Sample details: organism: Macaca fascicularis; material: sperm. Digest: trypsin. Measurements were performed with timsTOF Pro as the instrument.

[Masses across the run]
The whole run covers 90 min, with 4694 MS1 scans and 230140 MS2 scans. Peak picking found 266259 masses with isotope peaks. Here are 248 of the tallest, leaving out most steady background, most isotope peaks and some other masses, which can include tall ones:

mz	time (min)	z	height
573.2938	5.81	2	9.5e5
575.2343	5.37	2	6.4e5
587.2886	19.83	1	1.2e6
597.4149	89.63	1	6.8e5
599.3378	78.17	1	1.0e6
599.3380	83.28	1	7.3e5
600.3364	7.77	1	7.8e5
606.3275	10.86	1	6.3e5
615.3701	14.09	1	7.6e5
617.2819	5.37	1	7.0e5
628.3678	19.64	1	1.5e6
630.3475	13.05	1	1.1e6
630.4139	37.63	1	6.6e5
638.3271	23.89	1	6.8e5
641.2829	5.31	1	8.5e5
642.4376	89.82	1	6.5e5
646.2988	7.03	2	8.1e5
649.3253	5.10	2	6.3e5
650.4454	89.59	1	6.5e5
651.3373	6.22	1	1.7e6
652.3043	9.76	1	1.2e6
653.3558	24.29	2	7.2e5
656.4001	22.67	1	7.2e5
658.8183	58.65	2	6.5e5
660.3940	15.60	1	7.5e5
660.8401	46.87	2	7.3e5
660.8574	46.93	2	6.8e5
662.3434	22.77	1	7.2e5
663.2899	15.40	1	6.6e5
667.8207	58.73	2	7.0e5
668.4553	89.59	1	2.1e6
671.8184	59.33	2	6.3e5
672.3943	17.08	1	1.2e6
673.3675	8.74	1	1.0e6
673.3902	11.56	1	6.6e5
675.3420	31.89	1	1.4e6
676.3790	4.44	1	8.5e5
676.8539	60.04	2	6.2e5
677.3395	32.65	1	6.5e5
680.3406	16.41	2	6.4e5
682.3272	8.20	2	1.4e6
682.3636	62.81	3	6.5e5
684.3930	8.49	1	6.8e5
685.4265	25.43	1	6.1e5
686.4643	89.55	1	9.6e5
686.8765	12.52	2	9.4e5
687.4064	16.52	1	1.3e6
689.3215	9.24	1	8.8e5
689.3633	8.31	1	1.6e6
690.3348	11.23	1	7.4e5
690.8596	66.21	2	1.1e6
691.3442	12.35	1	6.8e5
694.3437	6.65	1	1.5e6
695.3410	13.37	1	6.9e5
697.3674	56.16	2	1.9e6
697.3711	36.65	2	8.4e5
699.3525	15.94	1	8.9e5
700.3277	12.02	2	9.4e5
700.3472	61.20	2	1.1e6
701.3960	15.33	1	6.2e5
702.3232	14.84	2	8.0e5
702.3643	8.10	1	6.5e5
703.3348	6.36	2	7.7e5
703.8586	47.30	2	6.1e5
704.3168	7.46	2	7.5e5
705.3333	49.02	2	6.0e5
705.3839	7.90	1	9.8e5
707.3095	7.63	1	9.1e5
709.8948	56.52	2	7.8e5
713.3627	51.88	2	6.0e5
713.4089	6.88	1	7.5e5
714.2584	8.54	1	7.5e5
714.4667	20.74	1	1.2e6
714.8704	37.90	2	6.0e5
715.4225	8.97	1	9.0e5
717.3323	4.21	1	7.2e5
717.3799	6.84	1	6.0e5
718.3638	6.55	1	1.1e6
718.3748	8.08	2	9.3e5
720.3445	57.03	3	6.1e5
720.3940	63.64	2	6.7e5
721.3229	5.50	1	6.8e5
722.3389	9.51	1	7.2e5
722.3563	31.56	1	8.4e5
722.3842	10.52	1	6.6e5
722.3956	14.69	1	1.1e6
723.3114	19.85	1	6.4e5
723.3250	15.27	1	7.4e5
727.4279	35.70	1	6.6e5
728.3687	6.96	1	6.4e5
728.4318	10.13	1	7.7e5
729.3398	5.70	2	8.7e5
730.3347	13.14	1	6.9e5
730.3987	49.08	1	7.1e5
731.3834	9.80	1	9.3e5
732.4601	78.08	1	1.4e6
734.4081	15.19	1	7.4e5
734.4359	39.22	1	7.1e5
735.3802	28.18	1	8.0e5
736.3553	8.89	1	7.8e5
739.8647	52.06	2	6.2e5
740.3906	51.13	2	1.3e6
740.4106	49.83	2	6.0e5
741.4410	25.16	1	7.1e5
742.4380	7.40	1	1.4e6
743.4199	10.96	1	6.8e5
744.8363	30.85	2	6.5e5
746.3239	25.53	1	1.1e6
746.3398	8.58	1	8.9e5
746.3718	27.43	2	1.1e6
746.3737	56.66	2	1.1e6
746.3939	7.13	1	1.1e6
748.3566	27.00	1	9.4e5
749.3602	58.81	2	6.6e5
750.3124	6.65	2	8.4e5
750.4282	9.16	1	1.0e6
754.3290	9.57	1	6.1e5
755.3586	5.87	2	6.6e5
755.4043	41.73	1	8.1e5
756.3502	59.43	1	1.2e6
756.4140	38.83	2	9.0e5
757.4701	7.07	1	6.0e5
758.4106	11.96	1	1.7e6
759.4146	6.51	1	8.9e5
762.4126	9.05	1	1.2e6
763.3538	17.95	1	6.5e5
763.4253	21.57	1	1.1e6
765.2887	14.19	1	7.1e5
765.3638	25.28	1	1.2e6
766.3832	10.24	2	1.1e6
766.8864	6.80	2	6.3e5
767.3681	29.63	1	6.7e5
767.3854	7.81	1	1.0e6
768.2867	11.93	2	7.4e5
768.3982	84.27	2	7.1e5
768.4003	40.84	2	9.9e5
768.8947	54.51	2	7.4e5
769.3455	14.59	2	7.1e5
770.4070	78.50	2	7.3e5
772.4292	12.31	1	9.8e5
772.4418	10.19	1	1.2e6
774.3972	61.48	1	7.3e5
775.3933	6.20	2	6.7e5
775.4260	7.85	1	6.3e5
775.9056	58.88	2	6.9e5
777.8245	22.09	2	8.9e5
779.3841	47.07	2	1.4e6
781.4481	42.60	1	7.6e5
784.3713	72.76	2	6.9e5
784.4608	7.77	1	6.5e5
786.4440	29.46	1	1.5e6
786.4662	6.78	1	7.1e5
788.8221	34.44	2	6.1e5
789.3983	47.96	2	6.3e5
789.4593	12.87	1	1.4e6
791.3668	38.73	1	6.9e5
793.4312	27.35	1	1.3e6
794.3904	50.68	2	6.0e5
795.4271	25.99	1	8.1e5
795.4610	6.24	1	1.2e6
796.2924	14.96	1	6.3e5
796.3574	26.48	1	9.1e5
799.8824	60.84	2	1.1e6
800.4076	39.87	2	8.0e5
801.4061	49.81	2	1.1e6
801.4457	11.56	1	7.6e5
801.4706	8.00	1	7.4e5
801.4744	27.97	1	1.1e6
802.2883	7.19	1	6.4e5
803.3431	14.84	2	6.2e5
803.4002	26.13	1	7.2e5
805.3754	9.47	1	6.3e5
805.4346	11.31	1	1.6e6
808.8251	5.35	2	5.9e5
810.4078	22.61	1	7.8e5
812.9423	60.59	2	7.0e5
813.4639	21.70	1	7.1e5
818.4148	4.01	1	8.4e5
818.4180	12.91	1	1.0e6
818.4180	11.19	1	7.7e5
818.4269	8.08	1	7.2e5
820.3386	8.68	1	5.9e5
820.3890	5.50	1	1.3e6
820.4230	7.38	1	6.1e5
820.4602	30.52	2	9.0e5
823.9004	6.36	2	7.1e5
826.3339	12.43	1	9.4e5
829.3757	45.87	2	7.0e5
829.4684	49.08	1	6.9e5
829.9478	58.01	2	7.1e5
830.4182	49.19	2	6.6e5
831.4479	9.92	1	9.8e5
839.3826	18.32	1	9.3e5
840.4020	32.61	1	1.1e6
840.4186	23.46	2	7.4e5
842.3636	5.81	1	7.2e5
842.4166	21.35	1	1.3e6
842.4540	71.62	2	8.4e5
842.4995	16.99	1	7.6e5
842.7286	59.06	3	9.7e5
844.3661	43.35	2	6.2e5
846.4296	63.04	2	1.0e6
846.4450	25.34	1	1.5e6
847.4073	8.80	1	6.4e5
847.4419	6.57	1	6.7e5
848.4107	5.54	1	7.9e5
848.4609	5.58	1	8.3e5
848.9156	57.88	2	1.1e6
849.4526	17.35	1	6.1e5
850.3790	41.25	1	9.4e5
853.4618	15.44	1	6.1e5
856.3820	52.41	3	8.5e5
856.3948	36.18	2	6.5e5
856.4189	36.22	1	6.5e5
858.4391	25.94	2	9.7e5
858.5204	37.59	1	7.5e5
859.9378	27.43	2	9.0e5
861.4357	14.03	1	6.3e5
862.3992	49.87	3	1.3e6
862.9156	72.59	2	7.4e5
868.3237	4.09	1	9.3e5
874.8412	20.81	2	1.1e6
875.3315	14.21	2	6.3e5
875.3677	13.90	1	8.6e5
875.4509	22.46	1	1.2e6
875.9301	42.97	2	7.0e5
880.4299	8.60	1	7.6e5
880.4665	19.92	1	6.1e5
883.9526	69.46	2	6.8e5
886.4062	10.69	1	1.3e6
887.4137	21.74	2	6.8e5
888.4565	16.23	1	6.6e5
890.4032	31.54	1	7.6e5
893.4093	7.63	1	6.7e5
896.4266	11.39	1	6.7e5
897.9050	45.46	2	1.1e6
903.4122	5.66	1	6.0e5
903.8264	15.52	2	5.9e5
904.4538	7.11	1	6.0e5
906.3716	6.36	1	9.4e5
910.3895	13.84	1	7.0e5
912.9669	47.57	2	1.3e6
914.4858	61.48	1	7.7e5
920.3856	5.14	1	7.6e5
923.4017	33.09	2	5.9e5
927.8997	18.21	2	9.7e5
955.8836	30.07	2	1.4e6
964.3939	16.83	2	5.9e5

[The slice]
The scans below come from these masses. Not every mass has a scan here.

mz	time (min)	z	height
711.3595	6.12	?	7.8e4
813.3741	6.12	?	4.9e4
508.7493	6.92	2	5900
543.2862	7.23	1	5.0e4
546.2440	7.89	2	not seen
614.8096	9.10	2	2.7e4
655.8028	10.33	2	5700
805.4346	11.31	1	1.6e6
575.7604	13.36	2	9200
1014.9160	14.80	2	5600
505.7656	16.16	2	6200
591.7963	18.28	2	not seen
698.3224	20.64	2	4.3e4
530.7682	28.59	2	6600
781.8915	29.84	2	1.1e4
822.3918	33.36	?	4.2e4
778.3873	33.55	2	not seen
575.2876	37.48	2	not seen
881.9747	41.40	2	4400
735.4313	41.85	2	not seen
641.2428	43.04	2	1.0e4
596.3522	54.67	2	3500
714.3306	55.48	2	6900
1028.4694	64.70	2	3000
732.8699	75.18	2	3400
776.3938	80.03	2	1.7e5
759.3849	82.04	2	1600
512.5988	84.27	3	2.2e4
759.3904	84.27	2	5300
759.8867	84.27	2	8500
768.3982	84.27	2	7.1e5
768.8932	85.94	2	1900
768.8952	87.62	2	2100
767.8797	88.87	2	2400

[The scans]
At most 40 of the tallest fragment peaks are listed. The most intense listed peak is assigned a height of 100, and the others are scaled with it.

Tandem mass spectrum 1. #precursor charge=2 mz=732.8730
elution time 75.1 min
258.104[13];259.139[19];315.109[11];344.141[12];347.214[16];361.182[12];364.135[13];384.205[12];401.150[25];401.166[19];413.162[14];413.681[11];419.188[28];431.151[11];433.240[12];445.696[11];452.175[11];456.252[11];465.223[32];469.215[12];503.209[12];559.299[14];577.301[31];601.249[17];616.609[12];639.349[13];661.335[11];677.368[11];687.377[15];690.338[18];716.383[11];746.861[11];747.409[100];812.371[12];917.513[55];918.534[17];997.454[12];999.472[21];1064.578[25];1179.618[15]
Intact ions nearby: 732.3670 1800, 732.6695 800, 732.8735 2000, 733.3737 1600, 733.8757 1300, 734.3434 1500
Marked peaks: 577.301 -> y5, 747.409 -> y7 +GL, 917.513 -> y9 +GL, 1064.578 -> y10 +F, 401.166 -> b4, 559.299 -> y5-H2O, 344.141 -> VED internal
Candidate sequences: {"GVEDFGLGLLMASR": 0.90}

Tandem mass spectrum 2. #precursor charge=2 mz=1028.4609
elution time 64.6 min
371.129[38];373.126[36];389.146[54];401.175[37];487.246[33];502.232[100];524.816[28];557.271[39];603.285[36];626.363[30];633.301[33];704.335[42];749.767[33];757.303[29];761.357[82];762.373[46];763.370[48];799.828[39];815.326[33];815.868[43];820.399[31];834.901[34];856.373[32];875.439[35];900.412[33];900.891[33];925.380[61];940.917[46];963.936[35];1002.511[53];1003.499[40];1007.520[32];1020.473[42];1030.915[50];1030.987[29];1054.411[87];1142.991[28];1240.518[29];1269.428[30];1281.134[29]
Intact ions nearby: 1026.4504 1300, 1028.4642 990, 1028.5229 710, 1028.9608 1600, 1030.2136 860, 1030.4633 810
Marked peaks: 633.301 -> y5, 761.357 -> y6 +Q, 1002.511 -> y8 +QL, 963.936 -> y15^2+, 389.146 -> b3 +EQM, 502.232 -> b4 +L, 925.380 -> b7 +EYM, 1054.411 -> b8 +E, 487.246 -> y4-NH3, 557.271 -> y9-H2O^2+, 704.335 -> y11-H2O^2+, 371.129 -> b3-H2O
Candidate sequences: {"EQMLEYMEQLQEEDLK": 0.90}

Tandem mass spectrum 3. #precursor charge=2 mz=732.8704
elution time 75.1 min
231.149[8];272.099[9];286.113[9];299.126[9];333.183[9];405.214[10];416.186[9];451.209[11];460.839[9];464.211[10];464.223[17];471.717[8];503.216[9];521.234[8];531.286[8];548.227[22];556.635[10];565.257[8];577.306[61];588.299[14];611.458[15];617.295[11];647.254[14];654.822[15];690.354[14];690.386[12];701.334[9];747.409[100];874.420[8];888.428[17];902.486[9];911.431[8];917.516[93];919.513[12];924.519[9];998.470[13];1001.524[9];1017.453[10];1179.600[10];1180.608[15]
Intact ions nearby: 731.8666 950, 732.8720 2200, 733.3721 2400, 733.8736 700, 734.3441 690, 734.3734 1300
The same precursor as scan 1 and at about the same time. Recurring here: that scan's y5, y7 and y9.
Marked peaks: 333.183 -> y3 +ASR, 464.223 -> y4 +M, 577.306 -> y5 +L, 690.386 -> y6 +L, 747.409 -> y7 +G, 917.516 -> y9 +GL, 1179.600 -> y11 +DF, 654.822 -> y12^2+ +E, 548.227 -> b5, 888.428 -> b9, 1001.524 -> b10 +L
Candidate sequences: {"GVEDFGLGLLMASR": 0.99}

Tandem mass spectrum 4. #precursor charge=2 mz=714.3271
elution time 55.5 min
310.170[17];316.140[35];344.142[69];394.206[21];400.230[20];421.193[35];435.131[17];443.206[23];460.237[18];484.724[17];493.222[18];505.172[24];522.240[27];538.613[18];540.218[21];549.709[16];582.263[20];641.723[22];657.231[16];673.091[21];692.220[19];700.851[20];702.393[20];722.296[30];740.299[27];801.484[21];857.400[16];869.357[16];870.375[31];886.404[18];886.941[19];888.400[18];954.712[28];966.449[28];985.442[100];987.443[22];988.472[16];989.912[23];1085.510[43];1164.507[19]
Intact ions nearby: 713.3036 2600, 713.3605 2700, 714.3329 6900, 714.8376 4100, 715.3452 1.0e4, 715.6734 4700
Marked peaks: 888.400 -> y7, 985.442 -> y8 +P, 344.142 -> b3 +DDI, 443.206 -> b4 +V, 484.724 -> y8-NH3^2+, 1164.507 -> b10-H2O
Candidate sequences: {"DDIVPWHTSMQV": 0.50, "something else": 0.50}

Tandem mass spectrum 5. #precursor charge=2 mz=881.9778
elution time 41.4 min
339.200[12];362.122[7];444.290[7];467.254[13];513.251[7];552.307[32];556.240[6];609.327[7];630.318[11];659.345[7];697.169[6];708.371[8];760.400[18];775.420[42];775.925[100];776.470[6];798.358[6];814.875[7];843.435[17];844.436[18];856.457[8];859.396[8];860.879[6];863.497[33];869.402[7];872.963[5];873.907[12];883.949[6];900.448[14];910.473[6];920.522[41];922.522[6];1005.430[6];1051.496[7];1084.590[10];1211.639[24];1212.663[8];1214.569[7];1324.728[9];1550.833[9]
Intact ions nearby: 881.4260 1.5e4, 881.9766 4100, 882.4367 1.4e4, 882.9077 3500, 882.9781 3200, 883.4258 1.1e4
Marked peaks: 444.290 -> y4, 863.497 -> y8, 920.522 -> y9 +G, 1211.639 -> y12 +GAY, 1324.728 -> y13 +L, 775.420 -> y15^2+ +PQ, 552.307 -> b5, 609.327 -> b6 +G, 843.435 -> b8 +AY, 900.448 -> b9 +G, 872.963 -> precursor-H2O^2+, 339.200 -> PQL internal, 467.254 -> PQLGA internal, 630.318 -> PQLGAY internal, 844.436 -> b8 isotope
Candidate sequences: {"VNPQLGAYGPPPQVIGR": 0.90}

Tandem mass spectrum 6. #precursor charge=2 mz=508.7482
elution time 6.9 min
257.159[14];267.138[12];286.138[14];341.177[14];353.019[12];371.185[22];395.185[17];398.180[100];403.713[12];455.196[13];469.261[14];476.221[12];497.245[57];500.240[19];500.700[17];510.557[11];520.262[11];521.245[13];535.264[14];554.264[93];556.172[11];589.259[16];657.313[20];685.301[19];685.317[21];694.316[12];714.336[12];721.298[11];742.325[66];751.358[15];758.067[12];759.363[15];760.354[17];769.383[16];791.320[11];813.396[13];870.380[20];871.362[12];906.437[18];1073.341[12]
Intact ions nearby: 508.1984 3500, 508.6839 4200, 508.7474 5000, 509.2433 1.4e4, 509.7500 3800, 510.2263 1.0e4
Marked peaks: nothing assigned
Candidate sequences: no confident match

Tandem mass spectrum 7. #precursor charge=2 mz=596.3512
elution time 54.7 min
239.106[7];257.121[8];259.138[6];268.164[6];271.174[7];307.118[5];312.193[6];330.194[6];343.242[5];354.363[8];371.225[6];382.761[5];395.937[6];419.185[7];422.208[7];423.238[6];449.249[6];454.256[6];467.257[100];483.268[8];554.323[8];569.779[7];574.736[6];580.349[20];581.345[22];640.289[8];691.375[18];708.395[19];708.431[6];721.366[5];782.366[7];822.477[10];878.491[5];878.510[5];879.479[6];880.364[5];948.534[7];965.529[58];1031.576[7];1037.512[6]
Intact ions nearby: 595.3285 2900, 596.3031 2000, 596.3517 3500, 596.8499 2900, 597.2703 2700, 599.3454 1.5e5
Marked peaks: 257.121 -> y2 +TH, 467.257 -> y4 +PL, 708.395 -> y6 +QL, 878.491 -> y8 +GI, 965.529 -> y9 +S, 483.268 -> y9^2+, 371.225 -> b4, 449.249 -> y4-H2O, 691.375 -> y6-NH3
Candidate sequences: {"LISGIQLPLTH": 0.99}

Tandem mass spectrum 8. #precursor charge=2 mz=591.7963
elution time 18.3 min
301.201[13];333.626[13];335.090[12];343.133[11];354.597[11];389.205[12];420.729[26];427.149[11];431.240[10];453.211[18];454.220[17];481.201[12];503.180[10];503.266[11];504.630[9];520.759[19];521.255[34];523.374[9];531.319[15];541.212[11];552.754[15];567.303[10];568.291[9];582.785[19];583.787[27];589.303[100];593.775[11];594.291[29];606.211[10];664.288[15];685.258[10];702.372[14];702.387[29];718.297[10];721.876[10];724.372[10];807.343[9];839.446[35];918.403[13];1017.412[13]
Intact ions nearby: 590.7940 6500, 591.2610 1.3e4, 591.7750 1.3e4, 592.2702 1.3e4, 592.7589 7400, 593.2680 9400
Marked peaks: 431.240 -> y4, 589.303 -> y6 +SA, 702.387 -> y7 +I, 839.446 -> y8 +H, 520.759 -> y10^2+ +SN, 594.291 -> b6
Candidate sequences: {"AASNHISAGAQR": 0.90}

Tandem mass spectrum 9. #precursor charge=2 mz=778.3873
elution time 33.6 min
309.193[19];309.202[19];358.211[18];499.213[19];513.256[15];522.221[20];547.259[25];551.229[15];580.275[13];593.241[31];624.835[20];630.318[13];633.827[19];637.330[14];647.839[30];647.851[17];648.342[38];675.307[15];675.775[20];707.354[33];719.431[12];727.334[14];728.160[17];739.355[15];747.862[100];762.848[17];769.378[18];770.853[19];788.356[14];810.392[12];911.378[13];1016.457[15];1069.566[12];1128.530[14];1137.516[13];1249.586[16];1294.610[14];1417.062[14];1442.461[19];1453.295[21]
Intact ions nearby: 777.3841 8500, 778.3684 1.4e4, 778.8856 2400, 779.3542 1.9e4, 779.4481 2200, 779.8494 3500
Marked peaks: 1128.530 -> b10, 1294.610 -> b12-H2O, 769.378 -> precursor-H2O^2+
Candidate sequences: {"PPLPAC(cam)EYSLPSPK": 0.45, "SGYLLPDTKAYGDR": 0.05, "something else": 0.50}

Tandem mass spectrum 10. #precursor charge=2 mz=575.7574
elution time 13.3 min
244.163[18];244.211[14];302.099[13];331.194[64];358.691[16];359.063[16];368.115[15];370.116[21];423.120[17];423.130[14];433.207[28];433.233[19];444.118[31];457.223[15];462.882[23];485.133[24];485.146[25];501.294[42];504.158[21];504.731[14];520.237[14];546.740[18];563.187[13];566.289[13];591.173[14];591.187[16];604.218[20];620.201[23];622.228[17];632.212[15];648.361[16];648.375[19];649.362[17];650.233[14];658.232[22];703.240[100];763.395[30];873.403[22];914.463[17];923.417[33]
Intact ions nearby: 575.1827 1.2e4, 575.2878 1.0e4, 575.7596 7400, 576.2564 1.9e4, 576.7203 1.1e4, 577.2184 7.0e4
Marked peaks: 244.163 -> y2 +PK, 331.194 -> y3 +S, 501.294 -> y5 +AV, 648.375 -> y6 +F, 763.395 -> y7 +D, 923.417 -> y8 +C(cam), 650.233 -> b6, 370.116 -> b4-H2O, 485.146 -> b5-H2O, 632.212 -> b6-H2O, 703.240 -> b7-H2O, 423.130 -> C(cam)DF internal, 433.207 -> DFAV internal
Candidate sequences: {"ST(-h2o)GC(cam)DFAVSPK": 0.55, "S(-h2o)TGC(cam)DFAVSPK": 0.35}

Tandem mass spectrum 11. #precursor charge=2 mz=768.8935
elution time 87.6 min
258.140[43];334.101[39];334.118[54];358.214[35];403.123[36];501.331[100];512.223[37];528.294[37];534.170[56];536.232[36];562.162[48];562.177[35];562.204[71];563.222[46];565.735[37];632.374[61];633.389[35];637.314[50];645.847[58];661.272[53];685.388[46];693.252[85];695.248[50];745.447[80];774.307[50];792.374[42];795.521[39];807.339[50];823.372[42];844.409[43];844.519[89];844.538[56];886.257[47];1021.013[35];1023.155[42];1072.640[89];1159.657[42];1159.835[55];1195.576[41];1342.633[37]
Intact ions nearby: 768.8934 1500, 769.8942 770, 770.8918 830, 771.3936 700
Marked peaks: 501.331 -> y4, 632.374 -> y5 +M, 745.447 -> y6 +L, 844.538 -> y7 +V, 1072.640 -> y9 +N(deam)I, 1159.657 -> y10 +S, 645.847 -> y11^2+ +M, 693.252 -> b6, 258.140 -> y2-NH3, 562.162 -> b5-H2O, 774.307 -> b7-H2O, 334.101 -> DMS internal, 358.214 -> LML internal
Candidate sequences: {"MDMSN(deam)IVLMLIQK": 0.80, "something else": 0.20}

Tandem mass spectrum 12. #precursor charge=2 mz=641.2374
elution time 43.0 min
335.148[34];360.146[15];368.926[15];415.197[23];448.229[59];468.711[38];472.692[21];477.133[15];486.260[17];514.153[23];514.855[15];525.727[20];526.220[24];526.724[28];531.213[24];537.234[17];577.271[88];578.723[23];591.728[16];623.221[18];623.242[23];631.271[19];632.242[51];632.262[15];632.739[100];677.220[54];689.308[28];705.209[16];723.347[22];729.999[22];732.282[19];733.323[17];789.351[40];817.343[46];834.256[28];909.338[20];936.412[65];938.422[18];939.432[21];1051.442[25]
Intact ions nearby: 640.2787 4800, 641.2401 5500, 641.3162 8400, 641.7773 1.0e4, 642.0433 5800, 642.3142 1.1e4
Marked peaks: 335.148 -> y2 +C(cam)R, 448.229 -> y3 +L, 577.271 -> y4 +E, 705.209 -> b6, 834.256 -> b7 +E, 817.343 -> y6-NH3, 632.242 -> precursor-H2O^2+
Candidate sequences: {"DGDC(cam)EQELC(cam)R": 0.25, "something else": 0.75}

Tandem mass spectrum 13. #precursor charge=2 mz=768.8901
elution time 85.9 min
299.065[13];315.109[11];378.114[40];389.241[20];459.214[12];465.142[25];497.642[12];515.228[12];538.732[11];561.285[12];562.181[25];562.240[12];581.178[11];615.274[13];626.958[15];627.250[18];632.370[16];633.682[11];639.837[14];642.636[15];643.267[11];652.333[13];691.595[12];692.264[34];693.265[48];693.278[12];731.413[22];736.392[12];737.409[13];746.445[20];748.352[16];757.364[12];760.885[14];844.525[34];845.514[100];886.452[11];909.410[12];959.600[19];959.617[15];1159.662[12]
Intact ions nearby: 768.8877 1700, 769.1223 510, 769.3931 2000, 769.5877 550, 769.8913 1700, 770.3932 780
Marked peaks: 389.241 -> y3 +IQ(deam)K, 746.445 -> y6 +LML, 845.514 -> y7 +V, 1159.662 -> y10 +SNI, 378.114 -> b3 +MDM, 465.142 -> b4 +S, 692.264 -> b6 +NI
Candidate sequences: {"MDMSNIVLMLIQ(deam)K": 0.40, "something else": 0.60}

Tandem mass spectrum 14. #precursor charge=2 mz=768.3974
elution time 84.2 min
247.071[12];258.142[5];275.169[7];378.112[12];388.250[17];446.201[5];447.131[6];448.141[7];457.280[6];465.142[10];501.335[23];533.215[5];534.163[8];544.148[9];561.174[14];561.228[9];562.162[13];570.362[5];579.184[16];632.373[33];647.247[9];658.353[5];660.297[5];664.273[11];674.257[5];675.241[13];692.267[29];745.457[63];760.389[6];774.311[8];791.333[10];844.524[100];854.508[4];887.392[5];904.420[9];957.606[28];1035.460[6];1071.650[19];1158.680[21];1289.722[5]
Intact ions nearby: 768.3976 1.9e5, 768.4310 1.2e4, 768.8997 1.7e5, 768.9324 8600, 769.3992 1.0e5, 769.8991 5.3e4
Marked peaks: 275.169 -> y2 +QK, 388.250 -> y3 +I, 501.335 -> y4 +L, 632.373 -> y5 +M, 745.457 -> y6 +L, 844.524 -> y7 +V, 957.606 -> y8 +I, 1071.650 -> y9 +N, 1158.680 -> y10 +S, 1289.722 -> y11 +M, 247.071 -> b2 +MD, 378.112 -> b3 +M, 465.142 -> b4 +S, 579.184 -> b5 +N, 692.267 -> b6 +I, 791.333 -> b7 +V, 904.420 -> b8 +L, 1035.460 -> b9 +M, 258.142 -> y2-NH3, 447.131 -> b4-H2O, 561.174 -> b5-H2O, 562.162 -> b5-NH3, 674.257 -> b6-H2O, 675.241 -> b6-NH3, 774.311 -> b7-NH3, 887.392 -> b8-NH3, 664.273 -> a6, 446.201 -> MSNI internal, 457.280 -> IVLM internal
Candidate sequences: {"MDMSNIVLMLIQK": 0.99}

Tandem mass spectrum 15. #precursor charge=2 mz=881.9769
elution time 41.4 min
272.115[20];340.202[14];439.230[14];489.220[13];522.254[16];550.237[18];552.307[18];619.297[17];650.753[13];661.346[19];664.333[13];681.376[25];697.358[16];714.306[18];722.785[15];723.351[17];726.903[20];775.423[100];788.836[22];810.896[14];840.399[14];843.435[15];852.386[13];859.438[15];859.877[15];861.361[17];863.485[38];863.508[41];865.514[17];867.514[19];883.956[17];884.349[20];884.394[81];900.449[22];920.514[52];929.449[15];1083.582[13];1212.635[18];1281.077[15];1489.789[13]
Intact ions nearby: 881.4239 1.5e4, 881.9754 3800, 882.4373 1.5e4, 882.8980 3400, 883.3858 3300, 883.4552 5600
Same precursor as scan 5 and at about the same time. Shared peaks include scan 5's b5, b8, b9, y8, y9 and y15^2+.
Marked peaks: 863.508 -> y8, 920.514 -> y9 +G, 1083.582 -> y10 +Y, 726.903 -> y14^2+, 775.423 -> y15^2+ +P, 439.230 -> b4, 552.307 -> b5 +L, 843.435 -> b8 +GAY, 900.449 -> b9 +G
Candidate sequences: {"VNPQLGAYGPPPQVIGR": 0.90}

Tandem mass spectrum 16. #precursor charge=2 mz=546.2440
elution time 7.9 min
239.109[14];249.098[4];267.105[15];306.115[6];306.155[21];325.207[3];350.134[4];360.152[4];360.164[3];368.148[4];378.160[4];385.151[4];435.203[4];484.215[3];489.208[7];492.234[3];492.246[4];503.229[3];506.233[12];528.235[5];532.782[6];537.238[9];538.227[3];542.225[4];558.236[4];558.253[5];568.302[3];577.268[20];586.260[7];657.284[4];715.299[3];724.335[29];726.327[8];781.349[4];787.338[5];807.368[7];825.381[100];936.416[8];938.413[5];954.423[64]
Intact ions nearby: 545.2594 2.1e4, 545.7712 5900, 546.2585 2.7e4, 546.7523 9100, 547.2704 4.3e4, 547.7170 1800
Marked peaks: 306.155 -> y2 +MR, 506.233 -> y4 +AE, 577.268 -> y5 +A, 724.335 -> y6 +F, 825.381 -> y7 +T, 954.423 -> y8 +E, 267.105 -> b2 +HE, 368.148 -> b3 +T, 586.260 -> b5 +FA, 657.284 -> b6 +A, 489.208 -> y4-NH3, 807.368 -> y7-H2O, 936.416 -> y8-H2O, 249.098 -> b2-H2O, 239.109 -> a2, 537.238 -> precursor-H2O^2+, 360.152 -> ETF-H2O internal, 378.160 -> ETF internal
Candidate sequences: {"HETFAAEMR": 0.99}

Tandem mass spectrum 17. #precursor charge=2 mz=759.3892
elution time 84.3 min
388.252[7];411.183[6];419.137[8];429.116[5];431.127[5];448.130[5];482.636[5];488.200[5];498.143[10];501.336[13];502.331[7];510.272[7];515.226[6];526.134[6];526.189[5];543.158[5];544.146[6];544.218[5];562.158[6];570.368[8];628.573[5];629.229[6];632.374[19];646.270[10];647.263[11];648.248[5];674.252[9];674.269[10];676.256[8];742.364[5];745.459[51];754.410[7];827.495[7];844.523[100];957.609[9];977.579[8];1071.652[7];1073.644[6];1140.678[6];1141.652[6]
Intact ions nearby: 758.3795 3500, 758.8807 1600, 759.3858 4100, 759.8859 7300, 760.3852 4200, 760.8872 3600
Compared with scan 14, the neutral mass is about 18.02 Da lighter. Recurring here: that scan's y3, y4, y5, y6, y7, y8 and y9. Shifted by that mass: that scan's b6 to 674.252, y10 to 1140.678.
Marked peaks: 388.252 -> y3 +IQK, 501.336 -> y4 +L, 632.374 -> y5 +M, 745.459 -> y6 +L, 844.523 -> y7 +V, 957.609 -> y8 +I, 1071.652 -> y9 +N, 1140.678 -> y10 +S(-h2o), 674.252 -> b6, 827.495 -> y7-NH3, 543.158 -> b5-H2O, 544.146 -> b5-NH3
Candidate sequences: {"MDMS(-h2o)NIVLMLIQK": 0.60, "MD(-h2o)MSNIVLMLIQK": 0.30}

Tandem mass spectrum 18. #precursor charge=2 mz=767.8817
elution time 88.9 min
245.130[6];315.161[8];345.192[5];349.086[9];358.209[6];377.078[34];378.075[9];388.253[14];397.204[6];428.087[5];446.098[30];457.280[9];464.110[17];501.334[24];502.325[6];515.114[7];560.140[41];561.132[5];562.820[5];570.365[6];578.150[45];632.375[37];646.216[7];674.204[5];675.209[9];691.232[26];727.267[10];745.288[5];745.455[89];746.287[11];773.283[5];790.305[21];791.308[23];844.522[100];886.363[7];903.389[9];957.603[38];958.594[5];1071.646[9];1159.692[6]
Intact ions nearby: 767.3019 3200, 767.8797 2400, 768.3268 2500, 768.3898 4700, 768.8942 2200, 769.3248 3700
Marked peaks: nothing assigned
Candidate sequences: none found

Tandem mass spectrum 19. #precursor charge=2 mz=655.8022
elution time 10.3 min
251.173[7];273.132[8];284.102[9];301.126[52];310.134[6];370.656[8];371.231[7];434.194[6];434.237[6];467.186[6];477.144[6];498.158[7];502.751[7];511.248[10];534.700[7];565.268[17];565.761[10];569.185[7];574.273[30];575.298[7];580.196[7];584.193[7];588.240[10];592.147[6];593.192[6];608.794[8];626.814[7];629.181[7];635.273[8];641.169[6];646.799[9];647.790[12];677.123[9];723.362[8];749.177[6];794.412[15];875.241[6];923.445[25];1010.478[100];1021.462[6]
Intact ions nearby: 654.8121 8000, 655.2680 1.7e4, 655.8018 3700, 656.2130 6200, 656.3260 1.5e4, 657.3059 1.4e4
Marked peaks: 723.362 -> y6, 794.412 -> y7 +A, 923.445 -> y8 +E, 1010.478 -> y9 +S, 574.273 -> y10^2+ +H, 301.126 -> b2 +YH, 588.240 -> b5 +SEA, 565.268 -> y10-H2O^2+, 565.761 -> y10-NH3^2+, 273.132 -> a2, 646.799 -> precursor-H2O^2+
Candidate sequences: {"YHSEASSINFR": 0.99}

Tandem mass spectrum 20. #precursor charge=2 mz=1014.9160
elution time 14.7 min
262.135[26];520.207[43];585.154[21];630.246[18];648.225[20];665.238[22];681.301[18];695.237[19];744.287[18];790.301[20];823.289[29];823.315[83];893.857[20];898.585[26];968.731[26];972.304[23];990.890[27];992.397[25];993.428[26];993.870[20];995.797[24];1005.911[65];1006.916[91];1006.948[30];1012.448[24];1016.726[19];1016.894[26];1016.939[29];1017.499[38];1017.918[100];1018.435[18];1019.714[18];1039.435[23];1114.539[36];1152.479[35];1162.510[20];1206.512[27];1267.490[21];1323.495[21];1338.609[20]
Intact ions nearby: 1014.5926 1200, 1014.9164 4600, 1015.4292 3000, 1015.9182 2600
Marked peaks: 665.238 -> y5, 823.315 -> y7 +GT, 1152.479 -> y10 +DTI, 1267.490 -> y11 +D, 992.397 -> b9, 1206.512 -> b11 +TI, 648.225 -> y5-NH3, 1005.911 -> precursor-H2O^2+
Candidate sequences: {"DKGC(cam)STLDDTIGTC(cam)NDEK": 0.60, "something else": 0.40}

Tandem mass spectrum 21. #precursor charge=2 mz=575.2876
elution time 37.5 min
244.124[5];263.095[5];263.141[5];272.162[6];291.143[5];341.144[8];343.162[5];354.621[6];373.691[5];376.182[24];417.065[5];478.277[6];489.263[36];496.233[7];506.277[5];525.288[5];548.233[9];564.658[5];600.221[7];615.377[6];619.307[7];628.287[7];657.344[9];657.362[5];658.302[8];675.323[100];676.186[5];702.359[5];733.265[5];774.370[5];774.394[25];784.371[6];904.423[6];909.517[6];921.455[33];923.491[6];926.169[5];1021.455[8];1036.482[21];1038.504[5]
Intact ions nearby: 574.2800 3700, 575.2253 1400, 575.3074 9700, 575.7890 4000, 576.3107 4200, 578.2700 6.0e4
Marked peaks: 489.263 -> y4, 675.323 -> y6 +GE, 921.455 -> y8 +FV, 1036.482 -> y9 +D, 376.182 -> b3 +IDF, 774.394 -> b7, 244.124 -> y2-H2O, 658.302 -> y6-NH3, 904.423 -> y8-NH3
Candidate sequences: {"IDFVGELNDK": 0.99}

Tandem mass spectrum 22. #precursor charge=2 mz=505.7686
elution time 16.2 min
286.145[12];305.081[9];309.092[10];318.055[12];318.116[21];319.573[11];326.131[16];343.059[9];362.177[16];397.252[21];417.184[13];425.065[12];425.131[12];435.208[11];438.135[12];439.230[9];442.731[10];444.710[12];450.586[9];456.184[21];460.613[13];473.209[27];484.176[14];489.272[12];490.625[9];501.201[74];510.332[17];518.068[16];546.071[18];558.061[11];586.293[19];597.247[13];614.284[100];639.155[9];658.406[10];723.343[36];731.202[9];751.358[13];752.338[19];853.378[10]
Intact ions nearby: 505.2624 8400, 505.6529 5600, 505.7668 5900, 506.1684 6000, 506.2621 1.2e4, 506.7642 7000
Marked peaks: nothing assigned
Candidate sequences: unknown

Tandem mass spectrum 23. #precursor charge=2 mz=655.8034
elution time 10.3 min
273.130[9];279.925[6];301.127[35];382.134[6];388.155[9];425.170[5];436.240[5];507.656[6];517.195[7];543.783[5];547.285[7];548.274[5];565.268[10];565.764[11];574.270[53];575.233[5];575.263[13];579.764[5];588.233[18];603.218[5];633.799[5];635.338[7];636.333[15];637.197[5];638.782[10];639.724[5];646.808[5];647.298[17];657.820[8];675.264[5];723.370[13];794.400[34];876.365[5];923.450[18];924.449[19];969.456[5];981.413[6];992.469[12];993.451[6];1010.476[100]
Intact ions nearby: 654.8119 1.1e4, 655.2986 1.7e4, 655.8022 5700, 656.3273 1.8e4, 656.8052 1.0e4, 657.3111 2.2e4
Same precursor as scan 19 and at about the same time. Shared peaks include scan 19's b2, b5, y6, y7, y8, y9 and y10^2+.
Marked peaks: 636.333 -> y5, 723.370 -> y6 +S, 794.400 -> y7 +A, 923.450 -> y8 +E, 1010.476 -> y9 +S, 574.270 -> y10^2+ +H, 301.127 -> b2 +YH, 388.155 -> b3 +S, 517.195 -> b4 +E, 588.233 -> b5 +A, 675.264 -> b6 +S, 992.469 -> y9-H2O, 993.451 -> y9-NH3, 565.268 -> y10-H2O^2+, 565.764 -> y10-NH3^2+, 273.130 -> a2, 425.170 -> HSEA internal, 924.449 -> y8 isotope
Candidate sequences: {"YHSEASSINFR": 0.99}

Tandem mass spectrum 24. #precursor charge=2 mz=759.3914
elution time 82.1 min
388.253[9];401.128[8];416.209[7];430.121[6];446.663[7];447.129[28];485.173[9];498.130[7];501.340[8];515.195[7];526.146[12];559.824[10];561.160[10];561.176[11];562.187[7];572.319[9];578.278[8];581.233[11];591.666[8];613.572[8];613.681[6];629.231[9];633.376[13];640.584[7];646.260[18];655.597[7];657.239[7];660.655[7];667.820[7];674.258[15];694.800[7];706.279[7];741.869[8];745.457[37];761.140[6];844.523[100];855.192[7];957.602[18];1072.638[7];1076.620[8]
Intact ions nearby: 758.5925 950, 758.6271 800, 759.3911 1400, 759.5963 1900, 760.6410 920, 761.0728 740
Marked peaks: 388.253 -> y3 +IQK, 501.340 -> y4 +L, 745.457 -> y6 +LM, 844.523 -> y7 +V, 957.602 -> y8 +I, 447.129 -> b4, 561.176 -> b5 +N, 674.258 -> b6 +I, 657.239 -> b6-NH3, 646.260 -> a6
Candidate sequences: {"MDMS(-h2o)NIVLMLIQK": 0.45, "MD(-h2o)MSNIVLMLIQK": 0.40, "something else": 0.15}

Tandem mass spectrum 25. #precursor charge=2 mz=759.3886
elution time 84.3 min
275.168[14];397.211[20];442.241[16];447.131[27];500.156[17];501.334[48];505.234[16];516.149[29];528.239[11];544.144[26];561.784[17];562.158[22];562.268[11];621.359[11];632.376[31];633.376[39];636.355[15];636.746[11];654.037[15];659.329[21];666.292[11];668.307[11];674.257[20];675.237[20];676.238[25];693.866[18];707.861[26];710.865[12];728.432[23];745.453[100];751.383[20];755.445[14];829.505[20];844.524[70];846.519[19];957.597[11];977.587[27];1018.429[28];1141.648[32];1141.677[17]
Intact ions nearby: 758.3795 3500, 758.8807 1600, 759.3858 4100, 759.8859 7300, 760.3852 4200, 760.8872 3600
Marked peaks: 275.168 -> y2 +QK, 501.334 -> y4 +LI, 632.376 -> y5 +M, 745.453 -> y6 +L, 844.524 -> y7 +V, 957.597 -> y8 +I, 693.866 -> y12^2+, 447.131 -> b4, 674.257 -> b6 +NI, 728.432 -> y6-NH3, 1141.648 -> y10-NH3, 636.355 -> y11-H2O^2+, 544.144 -> b5-NH3
Candidate sequences: {"MD(-h2o)MSNIVLMLIQK": 0.40, "MDMS(-h2o)NIVLMLIQK": 0.35, "something else": 0.25}

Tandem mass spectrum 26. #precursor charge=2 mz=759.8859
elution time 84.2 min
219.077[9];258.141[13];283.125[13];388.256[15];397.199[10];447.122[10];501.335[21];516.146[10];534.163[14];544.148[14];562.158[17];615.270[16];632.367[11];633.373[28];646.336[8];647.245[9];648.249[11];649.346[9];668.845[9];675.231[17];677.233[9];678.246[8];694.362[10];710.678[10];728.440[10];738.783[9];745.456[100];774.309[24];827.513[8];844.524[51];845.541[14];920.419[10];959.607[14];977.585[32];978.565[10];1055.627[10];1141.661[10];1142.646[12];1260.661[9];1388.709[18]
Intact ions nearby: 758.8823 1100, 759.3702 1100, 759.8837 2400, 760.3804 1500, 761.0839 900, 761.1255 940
Relative to scan 14, this peptide measures about 17.02 Da lighter. Recurring here: that scan's y4, y6 and y7. Shifted by that mass: that scan's b5 to 562.158, b7 to 774.309, y10 to 1141.661.
Marked peaks: 501.335 -> y4, 745.456 -> y6 +LM, 844.524 -> y7 +V, 1141.661 -> y10 +SN(-nh3)I, 694.362 -> y12^2+ +DM, 562.158 -> b5, 774.309 -> b7 +IV, 258.141 -> y2-NH3, 544.148 -> b5-H2O, 219.077 -> a2, 534.163 -> a5
Candidate sequences: {"MDMSN(-nh3)IVLMLIQK": 0.70, "something else": 0.30}

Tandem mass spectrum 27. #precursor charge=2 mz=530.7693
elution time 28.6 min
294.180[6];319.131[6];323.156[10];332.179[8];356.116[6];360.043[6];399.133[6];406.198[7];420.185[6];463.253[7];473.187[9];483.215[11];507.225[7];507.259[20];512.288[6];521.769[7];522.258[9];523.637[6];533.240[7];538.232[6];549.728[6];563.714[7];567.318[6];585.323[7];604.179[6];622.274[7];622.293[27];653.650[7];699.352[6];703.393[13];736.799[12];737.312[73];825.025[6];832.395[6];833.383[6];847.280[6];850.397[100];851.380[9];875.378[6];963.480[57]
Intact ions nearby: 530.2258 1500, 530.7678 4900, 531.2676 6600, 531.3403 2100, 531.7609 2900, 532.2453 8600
Marked peaks: 507.259 -> y4, 622.293 -> y5 +D, 737.312 -> y6 +D, 850.397 -> y7 +L, 963.480 -> y8 +L, 832.395 -> y7-H2O, 833.383 -> y7-NH3, 521.769 -> precursor-H2O^2+, 522.258 -> precursor-NH3^2+
Candidate sequences: {"PLLDDGQFR": 0.99}

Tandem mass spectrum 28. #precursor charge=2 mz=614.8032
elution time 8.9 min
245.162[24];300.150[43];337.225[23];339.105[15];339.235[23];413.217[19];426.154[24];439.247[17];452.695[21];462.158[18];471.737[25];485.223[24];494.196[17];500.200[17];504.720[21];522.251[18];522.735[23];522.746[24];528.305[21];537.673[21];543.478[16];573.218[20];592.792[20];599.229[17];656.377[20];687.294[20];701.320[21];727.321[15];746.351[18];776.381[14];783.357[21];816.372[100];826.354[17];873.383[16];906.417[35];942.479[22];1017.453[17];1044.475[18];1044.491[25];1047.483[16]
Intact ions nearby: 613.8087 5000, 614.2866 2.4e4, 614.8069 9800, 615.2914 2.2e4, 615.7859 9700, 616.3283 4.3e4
Marked peaks: 816.372 -> y8, 1044.491 -> y10 +DL, 522.746 -> y10^2+, 300.150 -> b3 +ALD
Candidate sequences: {"ALDLAGDTTSHK": 0.90}

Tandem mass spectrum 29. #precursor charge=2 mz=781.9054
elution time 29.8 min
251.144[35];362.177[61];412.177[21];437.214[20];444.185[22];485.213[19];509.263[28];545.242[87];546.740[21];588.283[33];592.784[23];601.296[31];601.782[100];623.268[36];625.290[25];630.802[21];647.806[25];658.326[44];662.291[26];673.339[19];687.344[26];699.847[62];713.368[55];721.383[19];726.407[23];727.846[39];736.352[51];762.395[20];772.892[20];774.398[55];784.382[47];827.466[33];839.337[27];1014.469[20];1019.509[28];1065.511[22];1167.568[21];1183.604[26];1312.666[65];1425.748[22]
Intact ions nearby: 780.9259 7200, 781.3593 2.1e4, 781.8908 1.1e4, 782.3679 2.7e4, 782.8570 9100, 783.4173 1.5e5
Marked peaks: 726.407 -> y6, 827.466 -> y7 +T, 1183.604 -> y10 +NEL, 1312.666 -> y11 +E, 1425.748 -> y12 +L, 713.368 -> y12^2+, 251.144 -> b2 +HL, 623.268 -> b5 +ENE, 736.352 -> b6 +L, 545.242 -> b9^2+ +THD, 601.782 -> b10^2+ +I, 658.326 -> b11^2+ +I, 362.177 -> b3-H2O, 592.784 -> b10-H2O^2+, 699.847 -> b12-H2O^2+, 772.892 -> precursor-H2O^2+
Candidate sequences: {"HLENELTHDIITK": 0.99}

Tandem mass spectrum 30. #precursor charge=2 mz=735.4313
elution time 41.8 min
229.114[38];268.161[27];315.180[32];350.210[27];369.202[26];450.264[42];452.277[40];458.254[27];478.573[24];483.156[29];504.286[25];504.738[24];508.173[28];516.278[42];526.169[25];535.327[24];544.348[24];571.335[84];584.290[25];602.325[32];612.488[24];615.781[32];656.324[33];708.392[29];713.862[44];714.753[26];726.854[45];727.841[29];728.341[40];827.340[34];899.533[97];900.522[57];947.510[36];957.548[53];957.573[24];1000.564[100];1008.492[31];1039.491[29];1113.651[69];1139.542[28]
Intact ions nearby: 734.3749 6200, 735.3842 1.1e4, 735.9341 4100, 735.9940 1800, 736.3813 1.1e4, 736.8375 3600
Marked peaks: 899.533 -> y8, 450.264 -> y8^2+, 1000.564 -> y9 +T, 1113.651 -> y10 +L, 571.335 -> b6, 452.277 -> b5-H2O
Candidate sequences: {"AALTLTPSAVNKIK(carb)": 0.20, "AALTLTPSAVNK(carb)IK": 0.15, "something else": 0.65}

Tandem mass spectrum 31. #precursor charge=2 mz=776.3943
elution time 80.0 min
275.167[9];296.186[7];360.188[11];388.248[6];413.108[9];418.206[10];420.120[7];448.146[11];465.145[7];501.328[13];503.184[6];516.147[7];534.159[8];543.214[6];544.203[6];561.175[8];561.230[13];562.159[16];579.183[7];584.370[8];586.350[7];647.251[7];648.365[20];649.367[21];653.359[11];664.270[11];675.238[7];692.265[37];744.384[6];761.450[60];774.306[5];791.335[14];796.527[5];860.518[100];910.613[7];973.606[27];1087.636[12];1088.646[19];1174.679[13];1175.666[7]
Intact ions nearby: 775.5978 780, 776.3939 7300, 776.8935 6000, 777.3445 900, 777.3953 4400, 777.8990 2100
Relative to scan 14, the neutral mass is about 15.99 Da heavier. Shared peaks include that scan's b4, b5, b6, b7, y2, y3 and y4. Moved by the same mass: that scan's y5 to 648.365, y6 to 761.450, y7 to 860.518, y8 to 973.606, y9 to 1087.636.
Marked peaks: 275.167 -> y2 +QK, 388.248 -> y3 +I, 501.328 -> y4 +L, 648.365 -> y5 +M(ox), 761.450 -> y6 +L, 860.518 -> y7 +V, 973.606 -> y8 +I, 1087.636 -> y9 +N, 1174.679 -> y10 +S, 653.359 -> y11^2+ +M, 465.145 -> b4, 579.183 -> b5 +N, 692.265 -> b6 +I, 791.335 -> b7 +V, 584.370 -> y5-CH4SO, 561.175 -> b5-H2O, 562.159 -> b5-NH3, 675.238 -> b6-NH3, 774.306 -> b7-NH3, 664.270 -> a6, 448.146 -> DMSN internal
Candidate sequences: {"MDMSNIVLM(ox)LIQK": 0.99}

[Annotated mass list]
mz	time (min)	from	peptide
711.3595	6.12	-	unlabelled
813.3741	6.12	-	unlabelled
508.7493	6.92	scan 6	unlabelled
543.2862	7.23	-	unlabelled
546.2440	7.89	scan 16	HETFAAEMR
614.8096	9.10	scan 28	ALDLAGDTTSHK
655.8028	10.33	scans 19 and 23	YHSEASSINFR
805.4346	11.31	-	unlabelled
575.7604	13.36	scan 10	ST(-h2o)GC(cam)DFAVSPK (site uncertain)
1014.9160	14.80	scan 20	DKGC(cam)STLDDTIGTC(cam)NDEK (uncertain)
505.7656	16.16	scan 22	unlabelled
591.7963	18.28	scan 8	AASNHISAGAQR
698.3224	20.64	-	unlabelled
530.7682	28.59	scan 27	PLLDDGQFR
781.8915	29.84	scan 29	HLENELTHDIITK
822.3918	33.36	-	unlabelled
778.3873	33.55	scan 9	PPLPAC(cam)EYSLPSPK (only a guess)
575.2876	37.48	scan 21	IDFVGELNDK
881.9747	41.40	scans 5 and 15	VNPQLGAYGPPPQVIGR
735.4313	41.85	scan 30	AALTLTPSAVNKIK(carb) (only a guess)
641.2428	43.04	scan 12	DGDC(cam)EQELC(cam)R (only a guess)
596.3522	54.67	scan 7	LISGIQLPLTH
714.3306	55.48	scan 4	DDIVPWHTSMQV (only a guess)
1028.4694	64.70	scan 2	EQMLEYMEQLQEEDLK
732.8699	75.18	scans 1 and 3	GVEDFGLGLLMASR
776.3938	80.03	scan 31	MDMSNIVLM(ox)LIQK
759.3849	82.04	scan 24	MDMS(-h2o)NIVLMLIQK (site uncertain)
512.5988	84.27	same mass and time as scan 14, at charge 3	MDMSNIVLMLIQK
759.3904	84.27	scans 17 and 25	MDMS(-h2o)NIVLMLIQK (site uncertain)
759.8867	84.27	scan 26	MDMSN(-nh3)IVLMLIQK (uncertain)
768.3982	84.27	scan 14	MDMSNIVLMLIQK
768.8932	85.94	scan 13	MDMSNIVLMLIQ(deam)K (only a guess)
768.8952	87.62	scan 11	MDMSN(deam)IVLMLIQK (uncertain)
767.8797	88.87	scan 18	unlabelled